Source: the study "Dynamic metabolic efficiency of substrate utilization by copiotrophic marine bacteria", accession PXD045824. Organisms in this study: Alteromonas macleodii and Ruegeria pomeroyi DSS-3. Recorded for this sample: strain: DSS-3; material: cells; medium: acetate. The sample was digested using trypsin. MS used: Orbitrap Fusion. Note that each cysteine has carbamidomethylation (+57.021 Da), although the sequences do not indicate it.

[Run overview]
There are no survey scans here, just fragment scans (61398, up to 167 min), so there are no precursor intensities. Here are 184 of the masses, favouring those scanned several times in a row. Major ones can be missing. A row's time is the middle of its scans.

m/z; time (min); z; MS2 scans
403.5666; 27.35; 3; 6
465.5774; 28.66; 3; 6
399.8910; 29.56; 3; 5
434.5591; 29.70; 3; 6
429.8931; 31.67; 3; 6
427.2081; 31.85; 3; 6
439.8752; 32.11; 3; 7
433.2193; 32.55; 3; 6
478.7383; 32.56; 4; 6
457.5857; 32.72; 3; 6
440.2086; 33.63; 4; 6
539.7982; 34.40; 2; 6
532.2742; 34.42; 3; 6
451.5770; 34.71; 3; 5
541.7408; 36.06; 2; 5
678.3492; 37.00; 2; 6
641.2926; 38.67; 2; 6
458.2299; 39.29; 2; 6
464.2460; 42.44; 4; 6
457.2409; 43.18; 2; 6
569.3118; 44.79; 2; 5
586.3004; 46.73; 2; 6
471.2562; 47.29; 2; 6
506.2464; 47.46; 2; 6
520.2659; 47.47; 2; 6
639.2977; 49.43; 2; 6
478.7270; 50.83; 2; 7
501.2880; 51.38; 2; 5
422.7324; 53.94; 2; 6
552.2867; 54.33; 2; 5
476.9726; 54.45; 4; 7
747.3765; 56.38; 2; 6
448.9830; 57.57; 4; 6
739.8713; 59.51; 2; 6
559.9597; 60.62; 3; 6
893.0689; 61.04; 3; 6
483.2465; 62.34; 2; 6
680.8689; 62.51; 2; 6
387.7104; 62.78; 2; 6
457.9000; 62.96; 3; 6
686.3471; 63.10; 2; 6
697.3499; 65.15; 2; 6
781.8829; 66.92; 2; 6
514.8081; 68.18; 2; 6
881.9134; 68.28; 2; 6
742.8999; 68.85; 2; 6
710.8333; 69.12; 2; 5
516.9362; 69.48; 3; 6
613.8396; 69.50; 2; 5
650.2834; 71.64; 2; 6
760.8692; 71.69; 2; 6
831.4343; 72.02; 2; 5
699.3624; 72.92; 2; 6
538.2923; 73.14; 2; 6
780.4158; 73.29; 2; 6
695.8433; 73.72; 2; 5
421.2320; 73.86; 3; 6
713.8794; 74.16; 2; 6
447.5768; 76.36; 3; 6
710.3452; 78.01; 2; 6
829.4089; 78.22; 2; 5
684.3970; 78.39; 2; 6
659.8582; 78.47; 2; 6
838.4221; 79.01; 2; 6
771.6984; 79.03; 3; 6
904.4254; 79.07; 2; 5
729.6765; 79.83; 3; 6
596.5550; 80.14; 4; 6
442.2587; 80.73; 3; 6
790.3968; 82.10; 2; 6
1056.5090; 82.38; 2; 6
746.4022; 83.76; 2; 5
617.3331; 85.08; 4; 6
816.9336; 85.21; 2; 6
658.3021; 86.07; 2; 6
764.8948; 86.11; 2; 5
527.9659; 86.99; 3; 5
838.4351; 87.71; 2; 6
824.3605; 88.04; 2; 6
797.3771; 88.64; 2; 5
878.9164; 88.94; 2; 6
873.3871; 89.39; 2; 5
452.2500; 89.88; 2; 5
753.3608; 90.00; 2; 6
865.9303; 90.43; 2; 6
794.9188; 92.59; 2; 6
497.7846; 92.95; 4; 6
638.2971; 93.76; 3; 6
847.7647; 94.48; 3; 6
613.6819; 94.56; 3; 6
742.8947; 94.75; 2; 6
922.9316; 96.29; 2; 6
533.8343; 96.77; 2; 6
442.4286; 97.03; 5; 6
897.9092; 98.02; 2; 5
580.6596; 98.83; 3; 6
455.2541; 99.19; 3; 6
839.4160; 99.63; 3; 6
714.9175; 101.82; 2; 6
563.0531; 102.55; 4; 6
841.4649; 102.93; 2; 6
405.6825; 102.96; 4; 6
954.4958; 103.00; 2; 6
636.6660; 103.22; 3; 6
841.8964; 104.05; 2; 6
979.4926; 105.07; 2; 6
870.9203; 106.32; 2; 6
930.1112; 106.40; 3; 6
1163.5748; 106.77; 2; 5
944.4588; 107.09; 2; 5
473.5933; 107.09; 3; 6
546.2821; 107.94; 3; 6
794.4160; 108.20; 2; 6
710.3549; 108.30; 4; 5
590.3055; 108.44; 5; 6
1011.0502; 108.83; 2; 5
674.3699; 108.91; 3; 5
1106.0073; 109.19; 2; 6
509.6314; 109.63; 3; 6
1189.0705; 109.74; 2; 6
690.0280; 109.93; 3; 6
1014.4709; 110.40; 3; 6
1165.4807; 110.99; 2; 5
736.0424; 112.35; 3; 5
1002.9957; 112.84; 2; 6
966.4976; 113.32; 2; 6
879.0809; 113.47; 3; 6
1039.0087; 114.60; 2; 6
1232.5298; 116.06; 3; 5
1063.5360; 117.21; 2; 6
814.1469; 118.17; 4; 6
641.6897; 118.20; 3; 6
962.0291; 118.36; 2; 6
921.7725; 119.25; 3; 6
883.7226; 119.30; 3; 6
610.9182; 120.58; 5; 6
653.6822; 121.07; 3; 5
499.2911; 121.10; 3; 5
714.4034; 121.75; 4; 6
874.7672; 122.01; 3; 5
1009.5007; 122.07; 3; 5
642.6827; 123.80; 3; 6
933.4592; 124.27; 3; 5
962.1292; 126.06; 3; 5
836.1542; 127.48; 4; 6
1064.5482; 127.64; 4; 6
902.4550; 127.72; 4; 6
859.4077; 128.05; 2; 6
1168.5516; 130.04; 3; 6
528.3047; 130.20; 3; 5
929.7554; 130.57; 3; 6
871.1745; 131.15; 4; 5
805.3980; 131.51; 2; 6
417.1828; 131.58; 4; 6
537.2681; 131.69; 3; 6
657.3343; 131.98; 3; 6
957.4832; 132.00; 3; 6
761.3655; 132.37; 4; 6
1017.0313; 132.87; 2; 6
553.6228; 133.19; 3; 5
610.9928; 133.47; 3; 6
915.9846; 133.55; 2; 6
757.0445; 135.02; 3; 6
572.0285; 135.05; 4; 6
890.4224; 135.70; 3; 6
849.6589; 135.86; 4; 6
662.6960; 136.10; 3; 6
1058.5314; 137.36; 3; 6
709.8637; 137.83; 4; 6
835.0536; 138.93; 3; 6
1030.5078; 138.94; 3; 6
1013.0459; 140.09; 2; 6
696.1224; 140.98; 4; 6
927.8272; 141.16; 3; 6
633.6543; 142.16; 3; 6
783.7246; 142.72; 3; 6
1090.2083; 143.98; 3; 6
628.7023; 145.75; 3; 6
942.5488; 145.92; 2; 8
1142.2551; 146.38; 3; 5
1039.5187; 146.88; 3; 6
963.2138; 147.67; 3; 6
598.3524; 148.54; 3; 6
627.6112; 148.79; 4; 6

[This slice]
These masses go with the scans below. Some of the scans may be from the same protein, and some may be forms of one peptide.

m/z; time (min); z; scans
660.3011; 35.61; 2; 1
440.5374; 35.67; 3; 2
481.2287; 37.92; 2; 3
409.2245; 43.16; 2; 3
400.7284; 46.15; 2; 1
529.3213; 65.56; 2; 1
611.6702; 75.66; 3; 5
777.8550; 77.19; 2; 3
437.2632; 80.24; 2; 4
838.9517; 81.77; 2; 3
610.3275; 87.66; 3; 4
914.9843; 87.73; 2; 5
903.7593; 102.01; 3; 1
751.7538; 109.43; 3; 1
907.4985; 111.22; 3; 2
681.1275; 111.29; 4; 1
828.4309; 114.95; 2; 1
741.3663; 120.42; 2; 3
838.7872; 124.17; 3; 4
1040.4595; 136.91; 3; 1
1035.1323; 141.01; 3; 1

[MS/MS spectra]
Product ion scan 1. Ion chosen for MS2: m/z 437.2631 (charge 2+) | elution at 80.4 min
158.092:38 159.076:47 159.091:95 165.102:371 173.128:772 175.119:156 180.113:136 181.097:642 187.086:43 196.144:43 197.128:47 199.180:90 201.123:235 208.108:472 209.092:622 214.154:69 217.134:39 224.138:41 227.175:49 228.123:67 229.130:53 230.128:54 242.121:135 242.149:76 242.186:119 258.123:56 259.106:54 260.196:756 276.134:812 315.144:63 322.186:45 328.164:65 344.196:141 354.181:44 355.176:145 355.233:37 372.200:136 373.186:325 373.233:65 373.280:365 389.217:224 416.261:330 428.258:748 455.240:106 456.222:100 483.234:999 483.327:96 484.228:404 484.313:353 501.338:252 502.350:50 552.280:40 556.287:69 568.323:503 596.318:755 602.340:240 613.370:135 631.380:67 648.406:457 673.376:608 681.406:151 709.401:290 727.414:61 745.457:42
Fragment ions: {"260.196": "y2", "373.280": "y3", "501.338": "y4", "648.406": "y5", "745.457": "y6", "373.233": "y6^2+", "373.186": "b3", "727.414": "b6", "242.186": "y2-H2O", "483.327": "y4-H2O", "484.313": "y4-NH3", "631.380": "y5-NH3", "208.108": "b2-H2O", "209.092": "b2-NH3", "355.176": "b3-H2O", "483.234": "b4-H2O", "596.318": "b5-H2O", "709.401": "b6-H2O", "428.258": "p-H2O^2+", "199.180": "int(IL-CO)", "214.154": "int(QI-CO)", "227.175": "int(IL)", "242.149": "int(QI)", "276.134": "int(FQ)", "355.233": "int(QIL)", "389.217": "int(FQI)"}
Putative peptide: QPFQILK (confidence 0.99)
Protein: 30S ribosomal protein S1 (rpsA, Q5LVA0)

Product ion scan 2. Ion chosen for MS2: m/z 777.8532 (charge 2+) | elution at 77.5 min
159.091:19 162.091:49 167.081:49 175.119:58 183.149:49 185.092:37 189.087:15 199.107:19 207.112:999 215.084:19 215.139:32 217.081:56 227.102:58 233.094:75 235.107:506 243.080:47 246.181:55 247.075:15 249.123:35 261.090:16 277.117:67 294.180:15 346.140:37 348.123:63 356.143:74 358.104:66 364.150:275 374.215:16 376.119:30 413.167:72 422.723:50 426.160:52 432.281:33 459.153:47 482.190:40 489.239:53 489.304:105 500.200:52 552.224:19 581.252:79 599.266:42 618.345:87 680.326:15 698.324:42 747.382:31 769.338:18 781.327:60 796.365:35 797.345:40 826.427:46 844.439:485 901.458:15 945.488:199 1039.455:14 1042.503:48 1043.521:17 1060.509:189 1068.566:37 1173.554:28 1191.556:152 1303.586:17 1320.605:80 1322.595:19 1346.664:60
Fragment ions: {"246.181": "y2", "432.281": "y4", "489.304": "y5", "618.345": "y6", "747.382": "y7", "844.439": "y8", "422.723": "y8^2+", "945.488": "y9", "1060.509": "y10", "1191.556": "y11", "1320.605": "y12", "235.107": "b2", "364.150": "b3", "826.427": "y8-H2O", "1042.503": "y10-H2O", "1173.554": "y11-H2O", "346.140": "b3-H2O", "207.112": "a2", "769.338": "p-NH3^2+", "189.087": "int(DT-CO)", "199.107": "int(TP)", "217.081": "int(DT)", "227.102": "int(PE)", "233.094": "int(EM-CO)", "243.080": "int(EM-H2O)", "247.075": "int(MD)", "249.123": "int(FE-CO)", "261.090": "int(EM)", "277.117": "int(FE)", "348.123": "int(MDT)", "356.143": "int(PEE)", "358.104": "int(EMD-H2O)", "376.119": "int(EMD)", "413.167": "int(PEEG)", "500.200": "int(PEEGS)", "599.266": "int(PEEGSV)"}
Putative peptide: SFEMDTPEEGSVVK (confidence 0.99)
Protein: 30S ribosomal protein S1 (rpsA, Q5LVA0)

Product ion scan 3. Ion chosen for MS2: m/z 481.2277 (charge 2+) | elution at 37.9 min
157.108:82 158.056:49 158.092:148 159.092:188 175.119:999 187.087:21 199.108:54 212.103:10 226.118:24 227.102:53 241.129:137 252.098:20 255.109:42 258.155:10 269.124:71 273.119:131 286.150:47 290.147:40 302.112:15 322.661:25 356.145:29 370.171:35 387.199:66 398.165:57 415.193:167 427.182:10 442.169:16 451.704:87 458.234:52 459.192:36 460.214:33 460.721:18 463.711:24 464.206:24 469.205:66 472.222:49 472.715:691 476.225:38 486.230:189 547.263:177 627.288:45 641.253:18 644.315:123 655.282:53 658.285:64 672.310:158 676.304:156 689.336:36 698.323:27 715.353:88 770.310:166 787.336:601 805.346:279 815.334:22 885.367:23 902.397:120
Fragment ions: {"175.119": "y1", "290.147": "y2", "476.225": "y3", "547.263": "y4", "676.304": "y5", "805.346": "y6", "286.150": "b2", "415.193": "b3", "486.230": "b4", "672.310": "b5", "787.336": "b6", "157.108": "y1-H2O", "158.092": "y1-NH3", "273.119": "y2-NH3", "269.124": "b2-NH3", "398.165": "b3-NH3", "469.205": "b4-NH3", "655.282": "b5-NH3", "770.310": "b6-NH3", "258.155": "a2", "387.199": "a3", "458.234": "a4", "644.315": "a5", "472.222": "p-H2O^2+", "472.715": "p-NH3^2+", "302.112": "int(WD)", "159.092": "imm. W"}
Putative peptide: REEAWDR (confidence 0.99)
Protein: 30S ribosomal protein S1 (rpsA, Q5LVA0)

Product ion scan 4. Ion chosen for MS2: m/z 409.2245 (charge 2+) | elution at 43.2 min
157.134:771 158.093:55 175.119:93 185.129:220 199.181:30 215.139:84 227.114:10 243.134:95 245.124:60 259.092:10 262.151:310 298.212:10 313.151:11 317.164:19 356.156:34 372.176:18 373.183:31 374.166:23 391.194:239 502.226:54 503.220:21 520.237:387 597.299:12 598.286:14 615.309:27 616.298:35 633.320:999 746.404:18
Fragment ions: {"175.119": "y1", "262.151": "y2", "391.194": "y3", "520.237": "y4", "633.320": "y5", "317.164": "y5^2+", "746.404": "y6", "185.129": "b2", "298.212": "b3", "158.093": "y1-NH3", "245.124": "y2-NH3", "373.183": "y3-H2O", "374.166": "y3-NH3", "502.226": "y4-H2O", "615.309": "y5-H2O", "616.298": "y5-NH3", "157.134": "a2", "215.139": "int(LE-CO)", "243.134": "int(LE)", "259.092": "int(EE)", "372.176": "int(LEE)"}
Putative peptide: AILEESR (confidence 0.99)
Protein: 30S ribosomal protein S1 (rpsA, Q5LVA0)

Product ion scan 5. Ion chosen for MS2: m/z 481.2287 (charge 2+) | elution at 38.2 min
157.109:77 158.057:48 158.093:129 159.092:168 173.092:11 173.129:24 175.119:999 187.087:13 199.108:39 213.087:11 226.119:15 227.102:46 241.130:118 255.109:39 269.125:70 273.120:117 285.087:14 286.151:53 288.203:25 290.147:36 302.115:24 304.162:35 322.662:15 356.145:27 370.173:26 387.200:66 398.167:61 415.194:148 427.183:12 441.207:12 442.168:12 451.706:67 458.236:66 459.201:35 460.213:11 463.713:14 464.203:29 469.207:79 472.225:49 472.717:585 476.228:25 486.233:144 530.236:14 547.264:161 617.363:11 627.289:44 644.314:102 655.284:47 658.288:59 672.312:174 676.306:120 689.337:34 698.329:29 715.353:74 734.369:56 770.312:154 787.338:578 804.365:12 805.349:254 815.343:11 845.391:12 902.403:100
The same precursor as scan 3 and at about the same time. Recurring here: that scan's b5, b6, y1, y2, y3, y4, y5 and y6.
Fragment ions: {"175.119": "y1", "290.147": "y2", "476.228": "y3", "547.264": "y4", "676.306": "y5", "805.349": "y6", "286.151": "b2", "415.194": "b3", "486.233": "b4", "672.312": "b5", "787.338": "b6", "157.109": "y1-H2O", "158.093": "y1-NH3", "273.120": "y2-NH3", "459.201": "y3-NH3", "530.236": "y4-NH3", "269.125": "b2-NH3", "398.167": "b3-NH3", "469.207": "b4-NH3", "655.284": "b5-NH3", "770.312": "b6-NH3", "387.200": "a3", "458.236": "a4", "644.314": "a5", "472.225": "p-H2O^2+", "472.717": "p-NH3^2+", "302.115": "int(WD)", "159.092": "imm. W"}
Putative peptide: REEAWDR (confidence 0.99)
Protein: 30S ribosomal protein S1 (rpsA, Q5LVA0)

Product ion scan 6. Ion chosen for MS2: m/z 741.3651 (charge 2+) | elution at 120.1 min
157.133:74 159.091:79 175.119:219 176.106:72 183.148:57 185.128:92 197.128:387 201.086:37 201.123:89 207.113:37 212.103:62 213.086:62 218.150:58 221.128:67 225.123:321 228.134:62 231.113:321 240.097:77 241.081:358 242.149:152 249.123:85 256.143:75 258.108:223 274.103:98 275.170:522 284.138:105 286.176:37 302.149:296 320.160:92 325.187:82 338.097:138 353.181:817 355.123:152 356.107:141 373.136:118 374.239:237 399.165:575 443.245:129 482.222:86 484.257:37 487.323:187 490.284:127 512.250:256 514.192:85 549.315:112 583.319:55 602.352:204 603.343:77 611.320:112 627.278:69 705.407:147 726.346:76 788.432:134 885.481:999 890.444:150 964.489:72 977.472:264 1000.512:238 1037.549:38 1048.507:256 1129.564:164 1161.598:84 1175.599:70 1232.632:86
Fragment ions: {"218.150": "y2", "275.170": "y3", "374.239": "y4", "487.323": "y5", "602.352": "y6", "788.432": "y7", "885.481": "y8", "443.245": "y8^2+", "1000.512": "y9", "1129.564": "y10", "225.123": "b2", "353.181": "b3", "482.222": "b4", "201.123": "y2-NH3", "207.113": "b2-H2O", "197.128": "a2", "325.187": "a3", "213.086": "int(DP)", "228.134": "int(VGA)", "240.097": "int(QE-H2O)", "242.149": "int(LQ)", "256.143": "int(PW-CO)", "258.108": "int(QE)", "284.138": "int(PW)", "355.123": "int(QED-H2O)", "373.136": "int(QED)", "399.165": "int(DPW)", "512.250": "int(PWDL)", "514.192": "int(DPWD)", "611.320": "int(PWDLV)", "159.091": "imm. W"}
Putative peptide: (pyro)-QLQEDPWDLVGAK (confidence 0.99)
Protein: 30S ribosomal protein S1 (rpsA, Q5LVA0)
Probably mixed in: FTALASGEVDMLAR (2+), giving y1 175.119, b2 249.123, b3 320.160, y4 490.284, y8 890.444, y9 977.472, y10 1048.507, y11 1161.598, y12 1232.632

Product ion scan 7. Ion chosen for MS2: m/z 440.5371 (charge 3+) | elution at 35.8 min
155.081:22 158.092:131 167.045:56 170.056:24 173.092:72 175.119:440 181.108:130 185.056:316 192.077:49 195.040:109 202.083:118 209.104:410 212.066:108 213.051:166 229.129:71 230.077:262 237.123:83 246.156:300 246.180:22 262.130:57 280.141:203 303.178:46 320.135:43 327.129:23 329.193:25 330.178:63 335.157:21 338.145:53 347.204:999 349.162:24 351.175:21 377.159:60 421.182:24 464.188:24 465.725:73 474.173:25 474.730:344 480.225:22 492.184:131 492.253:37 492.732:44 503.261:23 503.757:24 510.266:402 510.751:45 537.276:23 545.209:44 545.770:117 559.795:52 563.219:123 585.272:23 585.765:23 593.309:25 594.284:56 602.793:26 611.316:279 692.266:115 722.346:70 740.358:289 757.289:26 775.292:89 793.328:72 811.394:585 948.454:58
Fragment ions: {"175.119": "y1", "246.156": "y2", "347.204": "y3", "510.266": "y4", "611.316": "y5", "740.358": "y6", "811.394": "y7", "948.454": "y8", "474.730": "y8^2+", "545.770": "y10^2+", "602.793": "y11^2+", "230.077": "b2", "158.092": "y1-NH3", "229.129": "y2-NH3", "329.193": "y3-H2O", "330.178": "y3-NH3", "492.253": "y4-H2O", "593.309": "y5-H2O", "594.284": "y5-NH3", "722.346": "y6-H2O", "465.725": "y8-H2O^2+", "212.066": "b2-H2O", "213.051": "b2-NH3", "492.184": "b5-NH3", "563.219": "b6-NH3", "692.266": "b7-NH3", "202.083": "a2", "155.081": "int(TA-H2O)", "173.092": "int(TA)", "181.108": "int(AH-CO)", "209.104": "int(AH)", "280.141": "int(AAH)", "320.135": "int(HAE-H2O)", "338.145": "int(HAE)", "351.175": "int(AAHA)"}
Putative peptide: DNAAHAETYTAR (confidence 0.99)
Protein: Malate dehydrogenase (SPO2932, Q5LPB6)

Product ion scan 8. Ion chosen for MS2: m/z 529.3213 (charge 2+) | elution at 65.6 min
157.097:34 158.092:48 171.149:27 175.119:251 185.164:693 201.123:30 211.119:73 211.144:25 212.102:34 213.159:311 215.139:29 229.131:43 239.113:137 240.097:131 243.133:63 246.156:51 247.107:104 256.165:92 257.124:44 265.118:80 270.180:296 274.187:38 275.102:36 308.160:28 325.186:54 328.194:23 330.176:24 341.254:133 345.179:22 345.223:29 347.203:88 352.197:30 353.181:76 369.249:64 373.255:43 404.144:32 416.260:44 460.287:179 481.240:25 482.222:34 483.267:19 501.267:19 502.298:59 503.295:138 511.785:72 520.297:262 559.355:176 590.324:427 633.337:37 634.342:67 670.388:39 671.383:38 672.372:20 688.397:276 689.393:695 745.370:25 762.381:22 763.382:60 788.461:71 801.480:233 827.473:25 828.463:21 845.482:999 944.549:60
Fragment ions: {"175.119": "y1", "246.156": "y2", "345.223": "y3", "416.260": "y4", "503.295": "y5", "590.324": "y6", "689.393": "y7", "788.461": "y8", "845.482": "y9", "944.549": "y10", "213.159": "b2", "270.180": "b3", "369.249": "b4", "158.092": "y1-NH3", "229.131": "y2-NH3", "328.194": "y3-NH3", "671.383": "y7-H2O", "672.372": "y7-NH3", "827.473": "y9-H2O", "828.463": "y9-NH3", "185.164": "a2", "341.254": "a4", "157.097": "int(VG)", "256.165": "int(VGV)"}
Putative peptide: LVGVVSSAVAR (confidence 0.99)
Protein: Malate dehydrogenase (SPO2932, Q5LPB6)
Probably mixed in: EYEMEVVR (2+), giving y2 274.187, y3 373.255, y4 502.298, y5 633.337, y6 762.381

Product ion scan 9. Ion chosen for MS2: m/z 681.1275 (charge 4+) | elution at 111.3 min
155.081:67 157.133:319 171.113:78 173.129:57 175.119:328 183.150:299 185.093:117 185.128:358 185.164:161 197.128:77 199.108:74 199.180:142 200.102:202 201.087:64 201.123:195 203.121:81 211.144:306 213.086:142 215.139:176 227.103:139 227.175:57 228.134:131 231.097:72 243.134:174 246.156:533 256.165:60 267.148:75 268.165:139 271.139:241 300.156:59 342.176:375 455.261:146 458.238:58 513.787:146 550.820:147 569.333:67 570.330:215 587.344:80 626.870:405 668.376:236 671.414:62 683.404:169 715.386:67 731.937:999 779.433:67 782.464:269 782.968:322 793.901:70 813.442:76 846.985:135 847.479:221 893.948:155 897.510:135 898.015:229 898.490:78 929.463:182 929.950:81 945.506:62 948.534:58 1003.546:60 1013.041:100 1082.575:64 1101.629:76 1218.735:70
Fragment ions: {"175.119": "y1", "246.156": "y2", "587.344": "y5", "813.442": "y7", "513.787": "y9^2+", "570.330": "y10^2+", "626.870": "y11^2+", "683.404": "y12^2+", "731.937": "y13^2+", "782.464": "y14^2+", "846.985": "y15^2+", "897.510": "y16^2+", "271.139": "b3", "342.176": "b4", "455.261": "b5", "569.333": "y5-H2O", "1003.546": "y18-H2O^2+", "945.506": "b18-H2O^2+", "157.133": "int(AI-CO)", "171.113": "int(IG)", "183.150": "int(PI-CO)", "185.128": "int(AI)", "199.108": "int(TP)", "199.180": "int(IL-CO)", "200.102": "int(AQ)", "201.087": "int(EA)", "211.144": "int(PI)", "213.086": "int(ET-H2O)", "215.139": "int(LE-CO)", "227.103": "int(PE)", "227.175": "int(IL)", "231.097": "int(ET)", "243.134": "int(LE)", "782.968": "y14^2+ isotope", "898.015": "y16^2+ isotope"}
Putative peptide: AAQAILEETTETPILIGRPEVIEAR via the M+1 peak (confidence 0.99)
Protein: Malate dehydrogenase (SPO2932, Q5LPB6)

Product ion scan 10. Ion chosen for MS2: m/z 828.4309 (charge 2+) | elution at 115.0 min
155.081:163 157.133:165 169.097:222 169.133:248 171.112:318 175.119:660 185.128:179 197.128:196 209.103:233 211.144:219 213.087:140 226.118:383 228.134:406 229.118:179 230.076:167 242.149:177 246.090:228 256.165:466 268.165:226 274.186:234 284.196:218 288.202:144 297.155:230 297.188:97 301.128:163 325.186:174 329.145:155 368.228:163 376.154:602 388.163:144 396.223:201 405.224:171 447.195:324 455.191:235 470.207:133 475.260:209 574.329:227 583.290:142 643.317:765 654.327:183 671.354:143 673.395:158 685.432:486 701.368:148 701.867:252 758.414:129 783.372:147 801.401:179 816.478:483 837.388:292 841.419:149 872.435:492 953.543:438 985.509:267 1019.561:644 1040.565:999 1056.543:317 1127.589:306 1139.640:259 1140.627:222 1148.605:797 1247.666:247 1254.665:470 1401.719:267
Fragment ions: {"376.154": "y3", "447.195": "y4", "643.317": "y6", "872.435": "y9", "985.509": "y10", "1056.543": "y11", "1127.589": "y12", "171.112": "b2", "284.196": "b3", "671.354": "b7", "783.372": "y8-H2O", "583.290": "b6-NH3", "654.327": "b7-NH3", "242.149": "int(IAG)", "268.165": "int(PVA)", "388.163": "int(NMAA)", "405.224": "int(PVAH)"}
Putative peptide: GLLNMAAIAGTPVAHYG (confidence 0.99)
Protein: Malate dehydrogenase (SPO2932, Q5LPB6)
Probably mixed in: AALFDVSHMGQVILR (2+), giving y1 175.119, b3 256.165, y2 288.202, y6 685.432, y7 816.478, b8 841.419, y9 1040.565, y11 1254.665, y12 1401.719

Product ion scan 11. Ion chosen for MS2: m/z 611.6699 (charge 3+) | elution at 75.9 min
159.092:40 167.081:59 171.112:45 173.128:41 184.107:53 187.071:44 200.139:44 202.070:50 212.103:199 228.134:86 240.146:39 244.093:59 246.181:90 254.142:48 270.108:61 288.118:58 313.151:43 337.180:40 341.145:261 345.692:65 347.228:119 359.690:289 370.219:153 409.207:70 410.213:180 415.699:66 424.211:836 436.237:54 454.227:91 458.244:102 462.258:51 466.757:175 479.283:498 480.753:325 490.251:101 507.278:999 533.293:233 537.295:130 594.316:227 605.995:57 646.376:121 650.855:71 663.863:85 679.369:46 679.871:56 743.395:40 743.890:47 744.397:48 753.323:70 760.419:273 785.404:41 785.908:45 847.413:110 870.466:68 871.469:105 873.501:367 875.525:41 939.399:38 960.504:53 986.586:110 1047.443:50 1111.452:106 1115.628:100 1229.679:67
Fragment ions: {"246.181": "y2", "347.228": "y3", "533.293": "y5", "646.376": "y6", "760.419": "y7", "873.501": "y8", "986.586": "y9", "1115.628": "y10", "1229.679": "y11", "663.863": "y12^2+", "370.219": "b3", "507.278": "b4", "254.142": "b4^2+", "359.690": "b6^2+", "847.413": "b7", "424.211": "b7^2+", "960.504": "b8", "480.753": "b8^2+", "537.295": "b9^2+", "594.316": "b10^2+", "650.855": "b11^2+", "679.369": "b12^2+", "743.890": "b13^2+", "743.395": "y7-NH3", "490.251": "b4-NH3", "415.699": "b7-NH3^2+", "785.404": "b14-H2O^2+", "479.283": "a4", "605.995": "p-NH3^3+", "171.112": "int(IG)", "184.107": "int(PN-CO)", "187.071": "int(GE)", "200.139": "int(LN-CO)", "212.103": "int(PN)", "228.134": "int(LN)", "244.093": "int(NE)", "270.108": "int(GET-H2O)", "288.118": "int(GET)", "341.145": "int(PNE)", "454.227": "int(PNEI)", "679.871": "b12^2+ isotope", "744.397": "b13^2+ isotope", "785.908": "b14-H2O^2+ isotope"}
Putative peptide: RVNHPNEILNIGETVK (confidence 0.99)
Protein: 30S ribosomal protein S1 (rpsA, Q5LVA0)

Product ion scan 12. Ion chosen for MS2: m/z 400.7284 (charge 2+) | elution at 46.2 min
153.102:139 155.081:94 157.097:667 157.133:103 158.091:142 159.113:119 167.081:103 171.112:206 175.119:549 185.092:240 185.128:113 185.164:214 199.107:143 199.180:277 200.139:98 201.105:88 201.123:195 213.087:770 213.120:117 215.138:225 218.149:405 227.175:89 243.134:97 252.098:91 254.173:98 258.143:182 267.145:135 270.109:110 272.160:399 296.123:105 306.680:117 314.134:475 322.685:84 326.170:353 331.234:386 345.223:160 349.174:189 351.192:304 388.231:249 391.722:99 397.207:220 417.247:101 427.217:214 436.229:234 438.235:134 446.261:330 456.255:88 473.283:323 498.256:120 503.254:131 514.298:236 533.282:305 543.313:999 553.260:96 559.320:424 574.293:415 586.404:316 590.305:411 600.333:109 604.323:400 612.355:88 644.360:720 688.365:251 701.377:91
Fragment ions: {"218.149": "y2", "331.234": "y3", "446.261": "y4", "543.313": "y5", "272.160": "y5^2+", "644.360": "y6", "322.685": "y6^2+", "157.097": "b2", "258.143": "b3", "200.139": "y2-H2O", "201.123": "y2-NH3", "391.722": "p-H2O^2+", "296.123": "int(TPD-H2O)", "314.134": "int(TPD)", "326.170": "int(PDI)", "397.207": "int(PDIA)", "427.217": "int(TPDI)"}
Putative peptide: GVTPDIAK (confidence 0.65); or GVTPDLAK (confidence 0.30)
I/L variants: identical fragment masses.
Protein: Malate dehydrogenase (SPO2932, Q5LPB6)

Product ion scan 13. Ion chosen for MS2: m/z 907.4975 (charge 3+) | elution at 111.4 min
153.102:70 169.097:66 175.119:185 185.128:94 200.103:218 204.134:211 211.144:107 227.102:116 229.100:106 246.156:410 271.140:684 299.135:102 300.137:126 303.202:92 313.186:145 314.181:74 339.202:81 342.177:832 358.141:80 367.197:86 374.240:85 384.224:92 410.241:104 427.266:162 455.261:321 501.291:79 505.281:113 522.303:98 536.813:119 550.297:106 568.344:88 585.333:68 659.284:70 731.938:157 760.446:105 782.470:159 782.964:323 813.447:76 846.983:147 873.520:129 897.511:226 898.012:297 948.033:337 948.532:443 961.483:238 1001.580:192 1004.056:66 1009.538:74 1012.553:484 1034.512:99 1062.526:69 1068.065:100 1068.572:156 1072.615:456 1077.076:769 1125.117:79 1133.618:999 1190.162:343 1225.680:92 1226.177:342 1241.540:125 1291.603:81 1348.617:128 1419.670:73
Fragment ions: {"175.119": "y1", "246.156": "y2", "813.447": "y7", "731.938": "y13^2+", "782.470": "y14^2+", "846.983": "y15^2+", "897.511": "y16^2+", "948.033": "y17^2+", "1012.553": "y18^2+", "1077.076": "y19^2+", "1133.618": "y20^2+", "1190.162": "y21^2+", "1225.680": "y22^2+", "271.140": "b3", "342.177": "b4", "455.261": "b5", "568.344": "b6", "1009.538": "y9-NH3", "1068.065": "y19-H2O^2+", "1068.572": "y19-NH3^2+", "314.181": "a4", "427.266": "a5", "200.103": "int(AQ)", "211.144": "int(PI)", "227.102": "int(PE)", "313.186": "int(QAI)", "384.224": "int(AQAI)", "898.012": "y16^2+ isotope", "948.532": "y17^2+ isotope"}
Putative peptide: AAQAILEETTETPILIGRPEVIEAR (confidence 0.99)
Protein: Malate dehydrogenase (SPO2932, Q5LPB6)
Probably mixed in: LALDHPIIQAPMAGGGDTPEMVMAVGK (3+), giving b2 185.128, y2 204.134, y3 303.202, y4 374.240, y5 505.281, b5 550.297, b8 873.520, y9 961.483, b9 1001.580, y10 1062.526, b10 1072.615, y13 1291.603, y14 1348.617

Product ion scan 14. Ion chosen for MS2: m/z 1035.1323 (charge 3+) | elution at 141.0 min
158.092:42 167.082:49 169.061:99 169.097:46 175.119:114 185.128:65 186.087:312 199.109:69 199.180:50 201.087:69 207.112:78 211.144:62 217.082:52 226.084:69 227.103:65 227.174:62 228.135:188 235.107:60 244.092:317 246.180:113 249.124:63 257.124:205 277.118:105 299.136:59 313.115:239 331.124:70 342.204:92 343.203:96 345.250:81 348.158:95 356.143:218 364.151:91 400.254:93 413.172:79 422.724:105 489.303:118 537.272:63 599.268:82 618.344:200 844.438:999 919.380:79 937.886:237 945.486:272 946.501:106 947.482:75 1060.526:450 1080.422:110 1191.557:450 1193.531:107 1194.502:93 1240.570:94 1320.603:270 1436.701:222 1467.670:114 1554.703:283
Relative to scan 2, this peptide measures about 1548.68 Da heavier. Shared peaks include that scan's y5, y6, y8, y8^2+, y9, y10, y11 and y12.
Fragment ions: {"246.180": "y2", "345.250": "y3", "489.303": "y5", "618.344": "y6", "844.438": "y8", "422.724": "y8^2+", "945.486": "y9", "1060.526": "y10", "1191.557": "y11", "1320.603": "y12", "1467.670": "y13", "1554.703": "y14", "186.087": "b2", "257.124": "b3", "1080.422": "b10", "1193.531": "b11", "169.061": "b2-NH3", "158.092": "a2", "185.128": "int(AL)", "199.109": "int(TP)", "199.180": "int(LL-CO)", "201.087": "int(EA)", "207.112": "int(SF-CO)", "217.082": "int(ES)", "226.084": "int(NE-H2O)", "227.103": "int(PE)", "227.174": "int(LL)", "228.135": "int(LN)", "235.107": "int(SF)", "244.092": "int(NE)", "249.124": "int(EF-CO)", "277.118": "int(EF)", "313.115": "int(NES-H2O)", "331.124": "int(NES)", "348.158": "int(FEA)", "356.143": "int(PEE)", "364.151": "int(ESF)", "599.268": "int(PEEGSV)"}
Putative peptide: ANASMEEFEALLNESFEMDTPEEGSVVK (confidence 0.99)
Protein: 30S ribosomal protein S1 (rpsA, Q5LVA0)

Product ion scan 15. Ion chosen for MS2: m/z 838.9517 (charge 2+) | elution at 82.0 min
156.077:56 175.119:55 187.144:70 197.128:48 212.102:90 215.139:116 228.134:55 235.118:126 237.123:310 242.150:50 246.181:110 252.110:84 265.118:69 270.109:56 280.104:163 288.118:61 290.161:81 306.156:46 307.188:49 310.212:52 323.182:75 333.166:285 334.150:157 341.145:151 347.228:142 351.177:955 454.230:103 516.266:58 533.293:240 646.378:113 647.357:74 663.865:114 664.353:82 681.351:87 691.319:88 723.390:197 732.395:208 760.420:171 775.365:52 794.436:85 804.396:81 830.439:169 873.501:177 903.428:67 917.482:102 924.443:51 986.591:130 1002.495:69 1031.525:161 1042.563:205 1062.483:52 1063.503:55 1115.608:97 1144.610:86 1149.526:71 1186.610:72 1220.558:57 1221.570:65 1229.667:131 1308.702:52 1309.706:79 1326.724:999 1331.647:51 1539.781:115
Relative to scan 11, the neutral mass is about 156.10 Da lighter. Recurring here: scan 11's y3, y5, y6, y7, y8, y9, y11 and y12^2+. Moved by the same mass, divided by the ion's charge: that scan's b4 to 351.177 (b3 here), b7 to 691.319 (b6 here), b8 to 804.396 (b7 here), b10^2+ to 516.266 (b9^2+ here).
Fragment ions: {"246.181": "y2", "347.228": "y3", "533.293": "y5", "646.378": "y6", "760.420": "y7", "873.501": "y8", "986.591": "y9", "1229.667": "y11", "1326.724": "y12", "663.865": "y12^2+", "732.395": "y13^2+", "351.177": "b3", "691.319": "b6", "804.396": "b7", "917.482": "b8", "1031.525": "b9", "516.266": "b9^2+", "1144.610": "b10", "1308.702": "y12-H2O", "1309.706": "y12-NH3", "723.390": "y13-H2O^2+", "333.166": "b3-H2O", "334.150": "b3-NH3", "323.182": "a3", "830.439": "p-NH3^2+", "212.102": "int(PN)", "228.134": "int(LN)", "235.118": "int(HP)", "252.110": "int(NH)", "270.109": "int(GET-H2O)", "288.118": "int(GET)", "341.145": "int(PNE)", "454.230": "int(PNEI)", "681.351": "int(PNEILN)"}
Putative peptide: VNHPNEILNIGETVK (confidence 0.99)
Protein: 30S ribosomal protein S1 (rpsA, Q5LVA0)

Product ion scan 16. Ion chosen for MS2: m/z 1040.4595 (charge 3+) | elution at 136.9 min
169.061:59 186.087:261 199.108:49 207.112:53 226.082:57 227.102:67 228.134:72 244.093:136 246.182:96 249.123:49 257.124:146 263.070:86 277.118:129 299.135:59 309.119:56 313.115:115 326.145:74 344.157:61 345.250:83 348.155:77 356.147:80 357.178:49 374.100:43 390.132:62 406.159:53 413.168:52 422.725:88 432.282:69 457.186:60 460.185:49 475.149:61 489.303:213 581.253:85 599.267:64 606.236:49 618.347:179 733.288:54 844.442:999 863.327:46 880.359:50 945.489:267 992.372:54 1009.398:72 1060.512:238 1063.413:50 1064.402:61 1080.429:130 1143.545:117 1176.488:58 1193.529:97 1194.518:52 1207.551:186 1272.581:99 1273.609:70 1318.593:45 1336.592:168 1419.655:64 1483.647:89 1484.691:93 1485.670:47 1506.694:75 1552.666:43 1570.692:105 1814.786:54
Against scan 14, this peptide measures about 15.98 Da heavier. The peaks in common include that scan's y2, y3, y5, y6, y8, y8^2+, y9 and y10. Shifted by that mass: that scan's y11 to 1207.551, y12 to 1336.592, y14 to 1570.692.
Fragment ions: {"246.182": "y2", "345.250": "y3", "432.282": "y4", "489.303": "y5", "618.347": "y6", "844.442": "y8", "422.725": "y8^2+", "945.489": "y9", "1060.512": "y10", "1207.551": "y11", "1336.592": "y12", "1570.692": "y14", "186.087": "b2", "257.124": "b3", "344.157": "b4", "733.288": "b7", "880.359": "b8", "1009.398": "b9", "1080.429": "b10", "1318.593": "y12-H2O", "1506.694": "y14-CH4SO", "169.061": "b2-NH3", "326.145": "b4-H2O", "457.186": "b5-H2O", "863.327": "b8-NH3", "992.372": "b9-NH3", "1063.413": "b10-NH3", "1176.488": "b11-NH3", "199.108": "int(TP)", "226.082": "int(NE-H2O)", "227.102": "int(PE)", "228.134": "int(LN)", "244.093": "int(NE)", "249.123": "int(EF-CO)", "263.070": "int(M(ox)D)", "277.118": "int(EF)", "348.155": "int(FEA)", "356.147": "int(PEE)", "357.178": "int(LNE)", "390.132": "int(MEE)", "406.159": "int(EEF)", "413.168": "int(PEEG)", "599.267": "int(PEEGSV)"}
Putative peptide: ANASMEEFEALLNESFEM(ox)DTPEEGSVVK (confidence 0.99)
Protein: 30S ribosomal protein S1 (rpsA, Q5LVA0)

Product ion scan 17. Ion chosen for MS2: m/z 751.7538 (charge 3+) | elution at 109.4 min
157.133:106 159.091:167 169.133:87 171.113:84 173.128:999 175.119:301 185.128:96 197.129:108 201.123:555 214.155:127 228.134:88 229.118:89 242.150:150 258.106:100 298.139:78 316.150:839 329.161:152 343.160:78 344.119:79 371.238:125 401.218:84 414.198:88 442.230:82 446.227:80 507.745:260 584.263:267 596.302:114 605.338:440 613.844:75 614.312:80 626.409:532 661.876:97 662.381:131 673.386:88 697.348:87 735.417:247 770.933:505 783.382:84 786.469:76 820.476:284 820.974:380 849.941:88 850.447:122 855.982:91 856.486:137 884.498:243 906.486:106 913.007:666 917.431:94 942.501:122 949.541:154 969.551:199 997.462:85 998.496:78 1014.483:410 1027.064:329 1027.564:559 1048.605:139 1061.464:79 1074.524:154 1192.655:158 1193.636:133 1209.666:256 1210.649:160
Fragment ions: {"175.119": "y1", "371.238": "y3", "626.409": "y5", "1209.666": "y11", "605.338": "y11^2+", "661.876": "y12^2+", "735.417": "y13^2+", "770.933": "y14^2+", "820.476": "y15^2+", "855.982": "y16^2+", "884.498": "y17^2+", "913.007": "y18^2+", "969.551": "y19^2+", "1027.064": "y20^2+", "201.123": "b2", "316.150": "b3", "614.312": "b7", "1192.655": "y11-NH3", "298.139": "b3-H2O", "596.302": "b7-H2O", "173.128": "a2", "169.133": "int(PV-CO)", "171.113": "int(LG)", "197.129": "int(PV)", "228.134": "int(QV)", "229.118": "int(DL)", "242.150": "int(AVA)", "343.160": "int(QVD)", "442.230": "int(QVDV)", "584.263": "int(PGSQVD)", "662.381": "y12^2+ isotope", "820.974": "y15^2+ isotope", "856.486": "y16^2+ isotope", "1027.564": "y20^2+ isotope"}
Putative peptide: TVDLGGAVAFLPGSQVDVRPVR (confidence 0.90)
Protein: 30S ribosomal protein S1 (rpsA, Q5LVA0)

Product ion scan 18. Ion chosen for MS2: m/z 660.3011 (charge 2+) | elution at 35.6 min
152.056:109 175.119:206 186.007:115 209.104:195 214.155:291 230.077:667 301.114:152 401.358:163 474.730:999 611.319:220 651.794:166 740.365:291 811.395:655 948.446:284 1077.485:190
The same neutral mass as scan 7, in a different charge state and at about the same time. Shared peaks include that scan's b2, y1, y5, y7, y8 and y8^2+.
Fragment ions: {"175.119": "y1", "611.319": "y5", "811.395": "y7", "948.446": "y8", "474.730": "y8^2+", "230.077": "b2", "301.114": "b3", "651.794": "p-NH3^2+", "209.104": "int(AH)"}
Putative peptide: DNAAHAETYTAR (confidence 0.99)
Protein: Malate dehydrogenase (SPO2932, Q5LPB6)

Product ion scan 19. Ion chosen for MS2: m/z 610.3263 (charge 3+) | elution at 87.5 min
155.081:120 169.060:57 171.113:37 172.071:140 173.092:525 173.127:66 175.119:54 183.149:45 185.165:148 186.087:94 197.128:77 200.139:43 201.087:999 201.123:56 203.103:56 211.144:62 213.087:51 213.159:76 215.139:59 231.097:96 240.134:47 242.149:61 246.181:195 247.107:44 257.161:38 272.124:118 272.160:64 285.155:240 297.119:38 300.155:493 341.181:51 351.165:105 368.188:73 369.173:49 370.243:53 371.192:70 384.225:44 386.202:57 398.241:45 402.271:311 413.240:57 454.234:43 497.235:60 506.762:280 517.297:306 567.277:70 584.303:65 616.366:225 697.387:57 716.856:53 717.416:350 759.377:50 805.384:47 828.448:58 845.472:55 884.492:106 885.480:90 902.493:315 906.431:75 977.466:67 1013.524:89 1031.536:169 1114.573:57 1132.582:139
Fragment ions: {"246.181": "y2", "173.127": "y3^2+", "402.271": "y4", "517.297": "y5", "616.366": "y6", "717.416": "y7", "845.472": "y8", "902.493": "y9", "1031.536": "y10", "1132.582": "y11", "201.087": "b2", "300.155": "b3", "413.240": "b4", "584.303": "b6", "697.387": "b7", "828.448": "y8-NH3", "1013.524": "y10-H2O", "1114.573": "y11-H2O", "567.277": "b6-NH3", "173.092": "a2", "272.160": "a3", "171.113": "int(IG)", "172.071": "int(GN)", "185.165": "int(VI-CO)", "186.087": "int(GQ)", "197.128": "int(LT-H2O)", "201.123": "int(TV)", "203.103": "int(TE-CO)", "213.087": "int(TE-H2O)", "213.159": "int(VI)", "215.139": "int(LT)", "231.097": "int(TE)", "272.124": "int(VDG)", "285.155": "int(IGN)", "371.192": "int(VDGV)", "384.225": "int(VIGN)", "386.202": "int(GNLT)", "398.241": "int(IGNL)"}
Putative peptide: AEVIGNLTEGQTVDGVVK (confidence 0.99)
Protein: 30S ribosomal protein S1 (rpsA, Q5LVA0)

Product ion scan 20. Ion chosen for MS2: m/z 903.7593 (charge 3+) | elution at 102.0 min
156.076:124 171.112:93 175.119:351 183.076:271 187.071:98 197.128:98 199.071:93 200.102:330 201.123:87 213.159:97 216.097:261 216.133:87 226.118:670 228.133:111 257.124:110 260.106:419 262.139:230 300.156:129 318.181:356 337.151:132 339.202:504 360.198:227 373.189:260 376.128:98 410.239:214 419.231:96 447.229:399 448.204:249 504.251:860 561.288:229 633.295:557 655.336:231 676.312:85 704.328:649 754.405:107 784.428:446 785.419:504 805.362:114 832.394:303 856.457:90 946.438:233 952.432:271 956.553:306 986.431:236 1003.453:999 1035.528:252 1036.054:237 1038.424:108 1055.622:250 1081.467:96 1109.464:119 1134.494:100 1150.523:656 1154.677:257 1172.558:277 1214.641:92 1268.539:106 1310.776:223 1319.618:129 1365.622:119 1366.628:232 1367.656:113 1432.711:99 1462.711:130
Fragment ions: {"175.119": "y1", "360.198": "y3", "504.251": "y5", "633.295": "y6", "704.328": "y7", "832.394": "y8", "946.438": "y9", "1003.453": "y10", "1150.523": "y11", "1365.622": "y13", "318.181": "b3", "447.229": "b4", "785.419": "b7", "856.457": "b8", "986.431": "y10-NH3", "419.231": "a4", "171.112": "int(GI)", "187.071": "int(EG)", "200.102": "int(QA)", "216.097": "int(SQ)", "226.118": "int(PQ)", "300.156": "int(GIE)", "339.202": "int(PQI)", "376.128": "int(CSQ)", "410.239": "int(PQIA)"}
Putative peptide: FGIEPQIALCSQSQFGNQAEGSGQR (confidence 0.99)
Protein: Malate dehydrogenase (SPO2932, Q5LPB6)
Probably mixed in: VCILFDGTDPAAVEAAR (2+), giving b2 260.106, b3 373.189, y8 784.428, y12 1172.558, y13 1319.618, y14 1432.711

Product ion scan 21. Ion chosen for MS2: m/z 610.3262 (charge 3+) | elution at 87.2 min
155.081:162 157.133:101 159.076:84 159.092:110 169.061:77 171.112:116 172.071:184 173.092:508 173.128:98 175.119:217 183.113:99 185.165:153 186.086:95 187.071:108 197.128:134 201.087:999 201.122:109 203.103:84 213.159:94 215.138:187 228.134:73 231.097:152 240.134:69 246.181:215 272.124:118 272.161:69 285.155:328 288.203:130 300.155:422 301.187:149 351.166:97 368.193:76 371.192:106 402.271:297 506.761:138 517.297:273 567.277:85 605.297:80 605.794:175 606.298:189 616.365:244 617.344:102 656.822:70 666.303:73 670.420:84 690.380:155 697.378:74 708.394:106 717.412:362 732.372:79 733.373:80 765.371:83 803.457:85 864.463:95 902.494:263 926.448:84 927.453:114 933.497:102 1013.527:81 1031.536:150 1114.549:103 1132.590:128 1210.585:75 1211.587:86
The same precursor as scan 19 and at about the same time. Shared peaks include scan 19's y3^2+, y4, y5, y6, y7, y9, y10 and y11.
Fragment ions: {"246.181": "y2", "173.128": "y3^2+", "402.271": "y4", "517.297": "y5", "616.365": "y6", "717.412": "y7", "902.494": "y9", "1031.536": "y10", "1132.590": "y11", "201.087": "b2", "300.155": "b3", "1013.527": "y10-H2O", "567.277": "b6-NH3", "173.092": "a2", "272.161": "a3", "159.076": "int(EG-CO)", "169.061": "int(EG-H2O)", "171.112": "int(IG)", "172.071": "int(GN)", "183.113": "int(TV-H2O)", "185.165": "int(VI-CO)", "186.086": "int(GQ)", "187.071": "int(EG)", "197.128": "int(LT-H2O)", "201.122": "int(TV)", "203.103": "int(TE-CO)", "213.159": "int(VI)", "215.138": "int(LT)", "228.134": "int(NL)", "231.097": "int(TE)", "272.124": "int(VDG)", "285.155": "int(IGN)", "371.192": "int(VDGV)"}
Putative peptide: AEVIGNLTEGQTVDGVVK (confidence 0.99)
Protein: 30S ribosomal protein S1 (rpsA, Q5LVA0)

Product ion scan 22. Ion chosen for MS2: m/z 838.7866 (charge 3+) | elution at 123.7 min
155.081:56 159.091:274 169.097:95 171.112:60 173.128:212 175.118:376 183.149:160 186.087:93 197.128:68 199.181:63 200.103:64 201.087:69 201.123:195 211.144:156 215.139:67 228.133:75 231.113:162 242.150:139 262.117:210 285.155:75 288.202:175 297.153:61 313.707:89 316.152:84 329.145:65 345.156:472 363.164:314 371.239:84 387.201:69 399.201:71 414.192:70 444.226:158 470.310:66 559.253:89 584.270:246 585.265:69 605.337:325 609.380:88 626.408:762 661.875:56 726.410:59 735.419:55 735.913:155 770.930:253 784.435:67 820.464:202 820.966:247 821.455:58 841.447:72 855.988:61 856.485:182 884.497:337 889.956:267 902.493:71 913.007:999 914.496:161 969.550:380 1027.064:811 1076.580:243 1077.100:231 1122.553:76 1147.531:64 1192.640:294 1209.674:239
Against scan 17, the neutral mass is about 261.10 Da heavier. The peaks in common include scan 17's y13^2+, y14^2+, y15^2+, y16^2+, y17^2+, y18^2+, y19^2+ and y20^2+.
Fragment ions: {"175.118": "y1", "371.239": "y3", "626.408": "y5", "313.707": "y5^2+", "1209.674": "y11", "605.337": "y11^2+", "661.875": "y12^2+", "735.419": "y13^2+", "770.930": "y14^2+", "820.464": "y15^2+", "855.988": "y16^2+", "884.497": "y17^2+", "913.007": "y18^2+", "969.550": "y19^2+", "1027.064": "y20^2+", "1076.580": "y21^2+", "262.117": "b3", "363.164": "b4", "609.380": "y5-NH3", "1192.640": "y11-NH3", "726.410": "y13-H2O^2+", "345.156": "b4-H2O", "444.226": "b5-H2O", "559.253": "b6-H2O", "155.081": "int(PG)", "171.112": "int(LG)", "173.128": "int(TV-CO)", "183.149": "int(LP-CO)", "186.087": "int(GGA)", "197.128": "int(PV)", "201.123": "int(TV)", "211.144": "int(LP)", "228.133": "int(QV)", "242.150": "int(AVA)", "285.155": "int(GGAV)", "316.152": "int(TVD)", "584.270": "int(PGSQVD)", "820.966": "y15^2+ isotope"}
Putative peptide: GGFTVDLGGAVAFLPGSQVDVRPVR (confidence 0.99)
Protein: 30S ribosomal protein S1 (rpsA, Q5LVA0)

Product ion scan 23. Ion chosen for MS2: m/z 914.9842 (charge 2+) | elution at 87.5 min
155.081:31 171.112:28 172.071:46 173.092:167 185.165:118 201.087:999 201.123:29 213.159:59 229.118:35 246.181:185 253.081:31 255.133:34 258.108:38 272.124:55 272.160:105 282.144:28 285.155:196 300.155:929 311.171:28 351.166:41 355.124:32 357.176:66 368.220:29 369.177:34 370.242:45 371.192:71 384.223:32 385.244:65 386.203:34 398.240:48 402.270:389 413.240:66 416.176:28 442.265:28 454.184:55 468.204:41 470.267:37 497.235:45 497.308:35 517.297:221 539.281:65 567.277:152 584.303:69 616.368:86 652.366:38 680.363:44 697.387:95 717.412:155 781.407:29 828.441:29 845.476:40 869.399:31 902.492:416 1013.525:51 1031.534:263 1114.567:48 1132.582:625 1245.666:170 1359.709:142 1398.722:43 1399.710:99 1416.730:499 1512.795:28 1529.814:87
The same neutral mass as scan 21, at another charge and at about the same time. Shared peaks include scan 21's y2, y4, y5, y6, y7, y9, y10 and y11.
Fragment ions: {"246.181": "y2", "402.270": "y4", "517.297": "y5", "616.368": "y6", "717.412": "y7", "845.476": "y8", "902.492": "y9", "1031.534": "y10", "1132.582": "y11", "1245.666": "y12", "1359.709": "y13", "680.363": "y13^2+", "1416.730": "y14", "1529.814": "y15", "201.087": "b2", "300.155": "b3", "413.240": "b4", "584.303": "b6", "697.387": "b7", "385.244": "y4-NH3", "828.441": "y8-NH3", "1013.525": "y10-H2O", "1114.567": "y11-H2O", "1398.722": "y14-H2O", "1399.710": "y14-NH3", "1512.795": "y15-NH3", "282.144": "b3-H2O", "567.277": "b6-NH3", "781.407": "b8-NH3", "173.092": "a2", "272.160": "a3", "171.112": "int(IG)", "172.071": "int(GN)", "185.165": "int(VI-CO)", "201.123": "int(TV)", "213.159": "int(VI)", "229.118": "int(EV)", "272.124": "int(VDG)", "285.155": "int(IGN)", "371.192": "int(VDGV)", "384.223": "int(VIGN)", "386.203": "int(GNLT)", "398.240": "int(IGNL)", "416.176": "int(TEGQ)"}
Putative peptide: AEVIGNLTEGQTVDGVVK (confidence 0.99)
Protein: 30S ribosomal protein S1 (rpsA, Q5LVA0)

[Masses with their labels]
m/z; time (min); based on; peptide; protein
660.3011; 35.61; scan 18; DNAAHAETYTAR; Malate dehydrogenase (Q5LPB6)
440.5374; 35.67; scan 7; DNAAHAETYTAR; Malate dehydrogenase (Q5LPB6)
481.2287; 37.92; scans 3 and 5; REEAWDR; rpsA
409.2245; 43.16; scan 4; AILEESR; rpsA
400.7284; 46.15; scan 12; GVTPDIAK (I or L uncertain); Malate dehydrogenase (Q5LPB6)
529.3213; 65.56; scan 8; LVGVVSSAVAR; Malate dehydrogenase (Q5LPB6)
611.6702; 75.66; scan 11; RVNHPNEILNIGETVK; rpsA
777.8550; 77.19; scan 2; SFEMDTPEEGSVVK; rpsA
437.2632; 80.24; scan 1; QPFQILK; rpsA
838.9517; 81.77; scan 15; VNHPNEILNIGETVK; rpsA
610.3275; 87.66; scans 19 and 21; AEVIGNLTEGQTVDGVVK; rpsA
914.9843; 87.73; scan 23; AEVIGNLTEGQTVDGVVK; rpsA
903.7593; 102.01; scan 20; FGIEPQIALCSQSQFGNQAEGSGQR; Malate dehydrogenase (Q5LPB6)
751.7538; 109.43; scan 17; TVDLGGAVAFLPGSQVDVRPVR; rpsA
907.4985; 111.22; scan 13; AAQAILEETTETPILIGRPEVIEAR; Malate dehydrogenase (Q5LPB6)
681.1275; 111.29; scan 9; AAQAILEETTETPILIGRPEVIEAR via the M+1 peak; Malate dehydrogenase (Q5LPB6)
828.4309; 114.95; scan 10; GLLNMAAIAGTPVAHYG; Malate dehydrogenase (Q5LPB6)
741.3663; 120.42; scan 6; (pyro)-QLQEDPWDLVGAK; rpsA
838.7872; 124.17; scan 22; GGFTVDLGGAVAFLPGSQVDVRPVR; rpsA
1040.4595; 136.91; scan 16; ANASMEEFEALLNESFEM(ox)DTPEEGSVVK; rpsA
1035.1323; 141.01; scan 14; ANASMEEFEALLNESFEMDTPEEGSVVK; rpsA

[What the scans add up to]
- Scans 1, 2, 3, 4, 5, 6, 11, 14, 15, 16, 17, 19, 21, 22 and 23: 11 peptides of 30S ribosomal protein S1 (rpsA, Q5LVA0). These scans cover residues 2-29, 95-101, 122-146, 156-162, 176-182, 187-204, 231-246 and 265-277 of its 558 residues.
- Scans 7, 8, 9, 10, 12, 13, 18 and 20: 6 peptides of Malate dehydrogenase (SPO2932, Q5LPB6). These scans cover residues 54-65, 389-399, 459-483, 523-530, 623-647 and 741-757 of its 757 residues.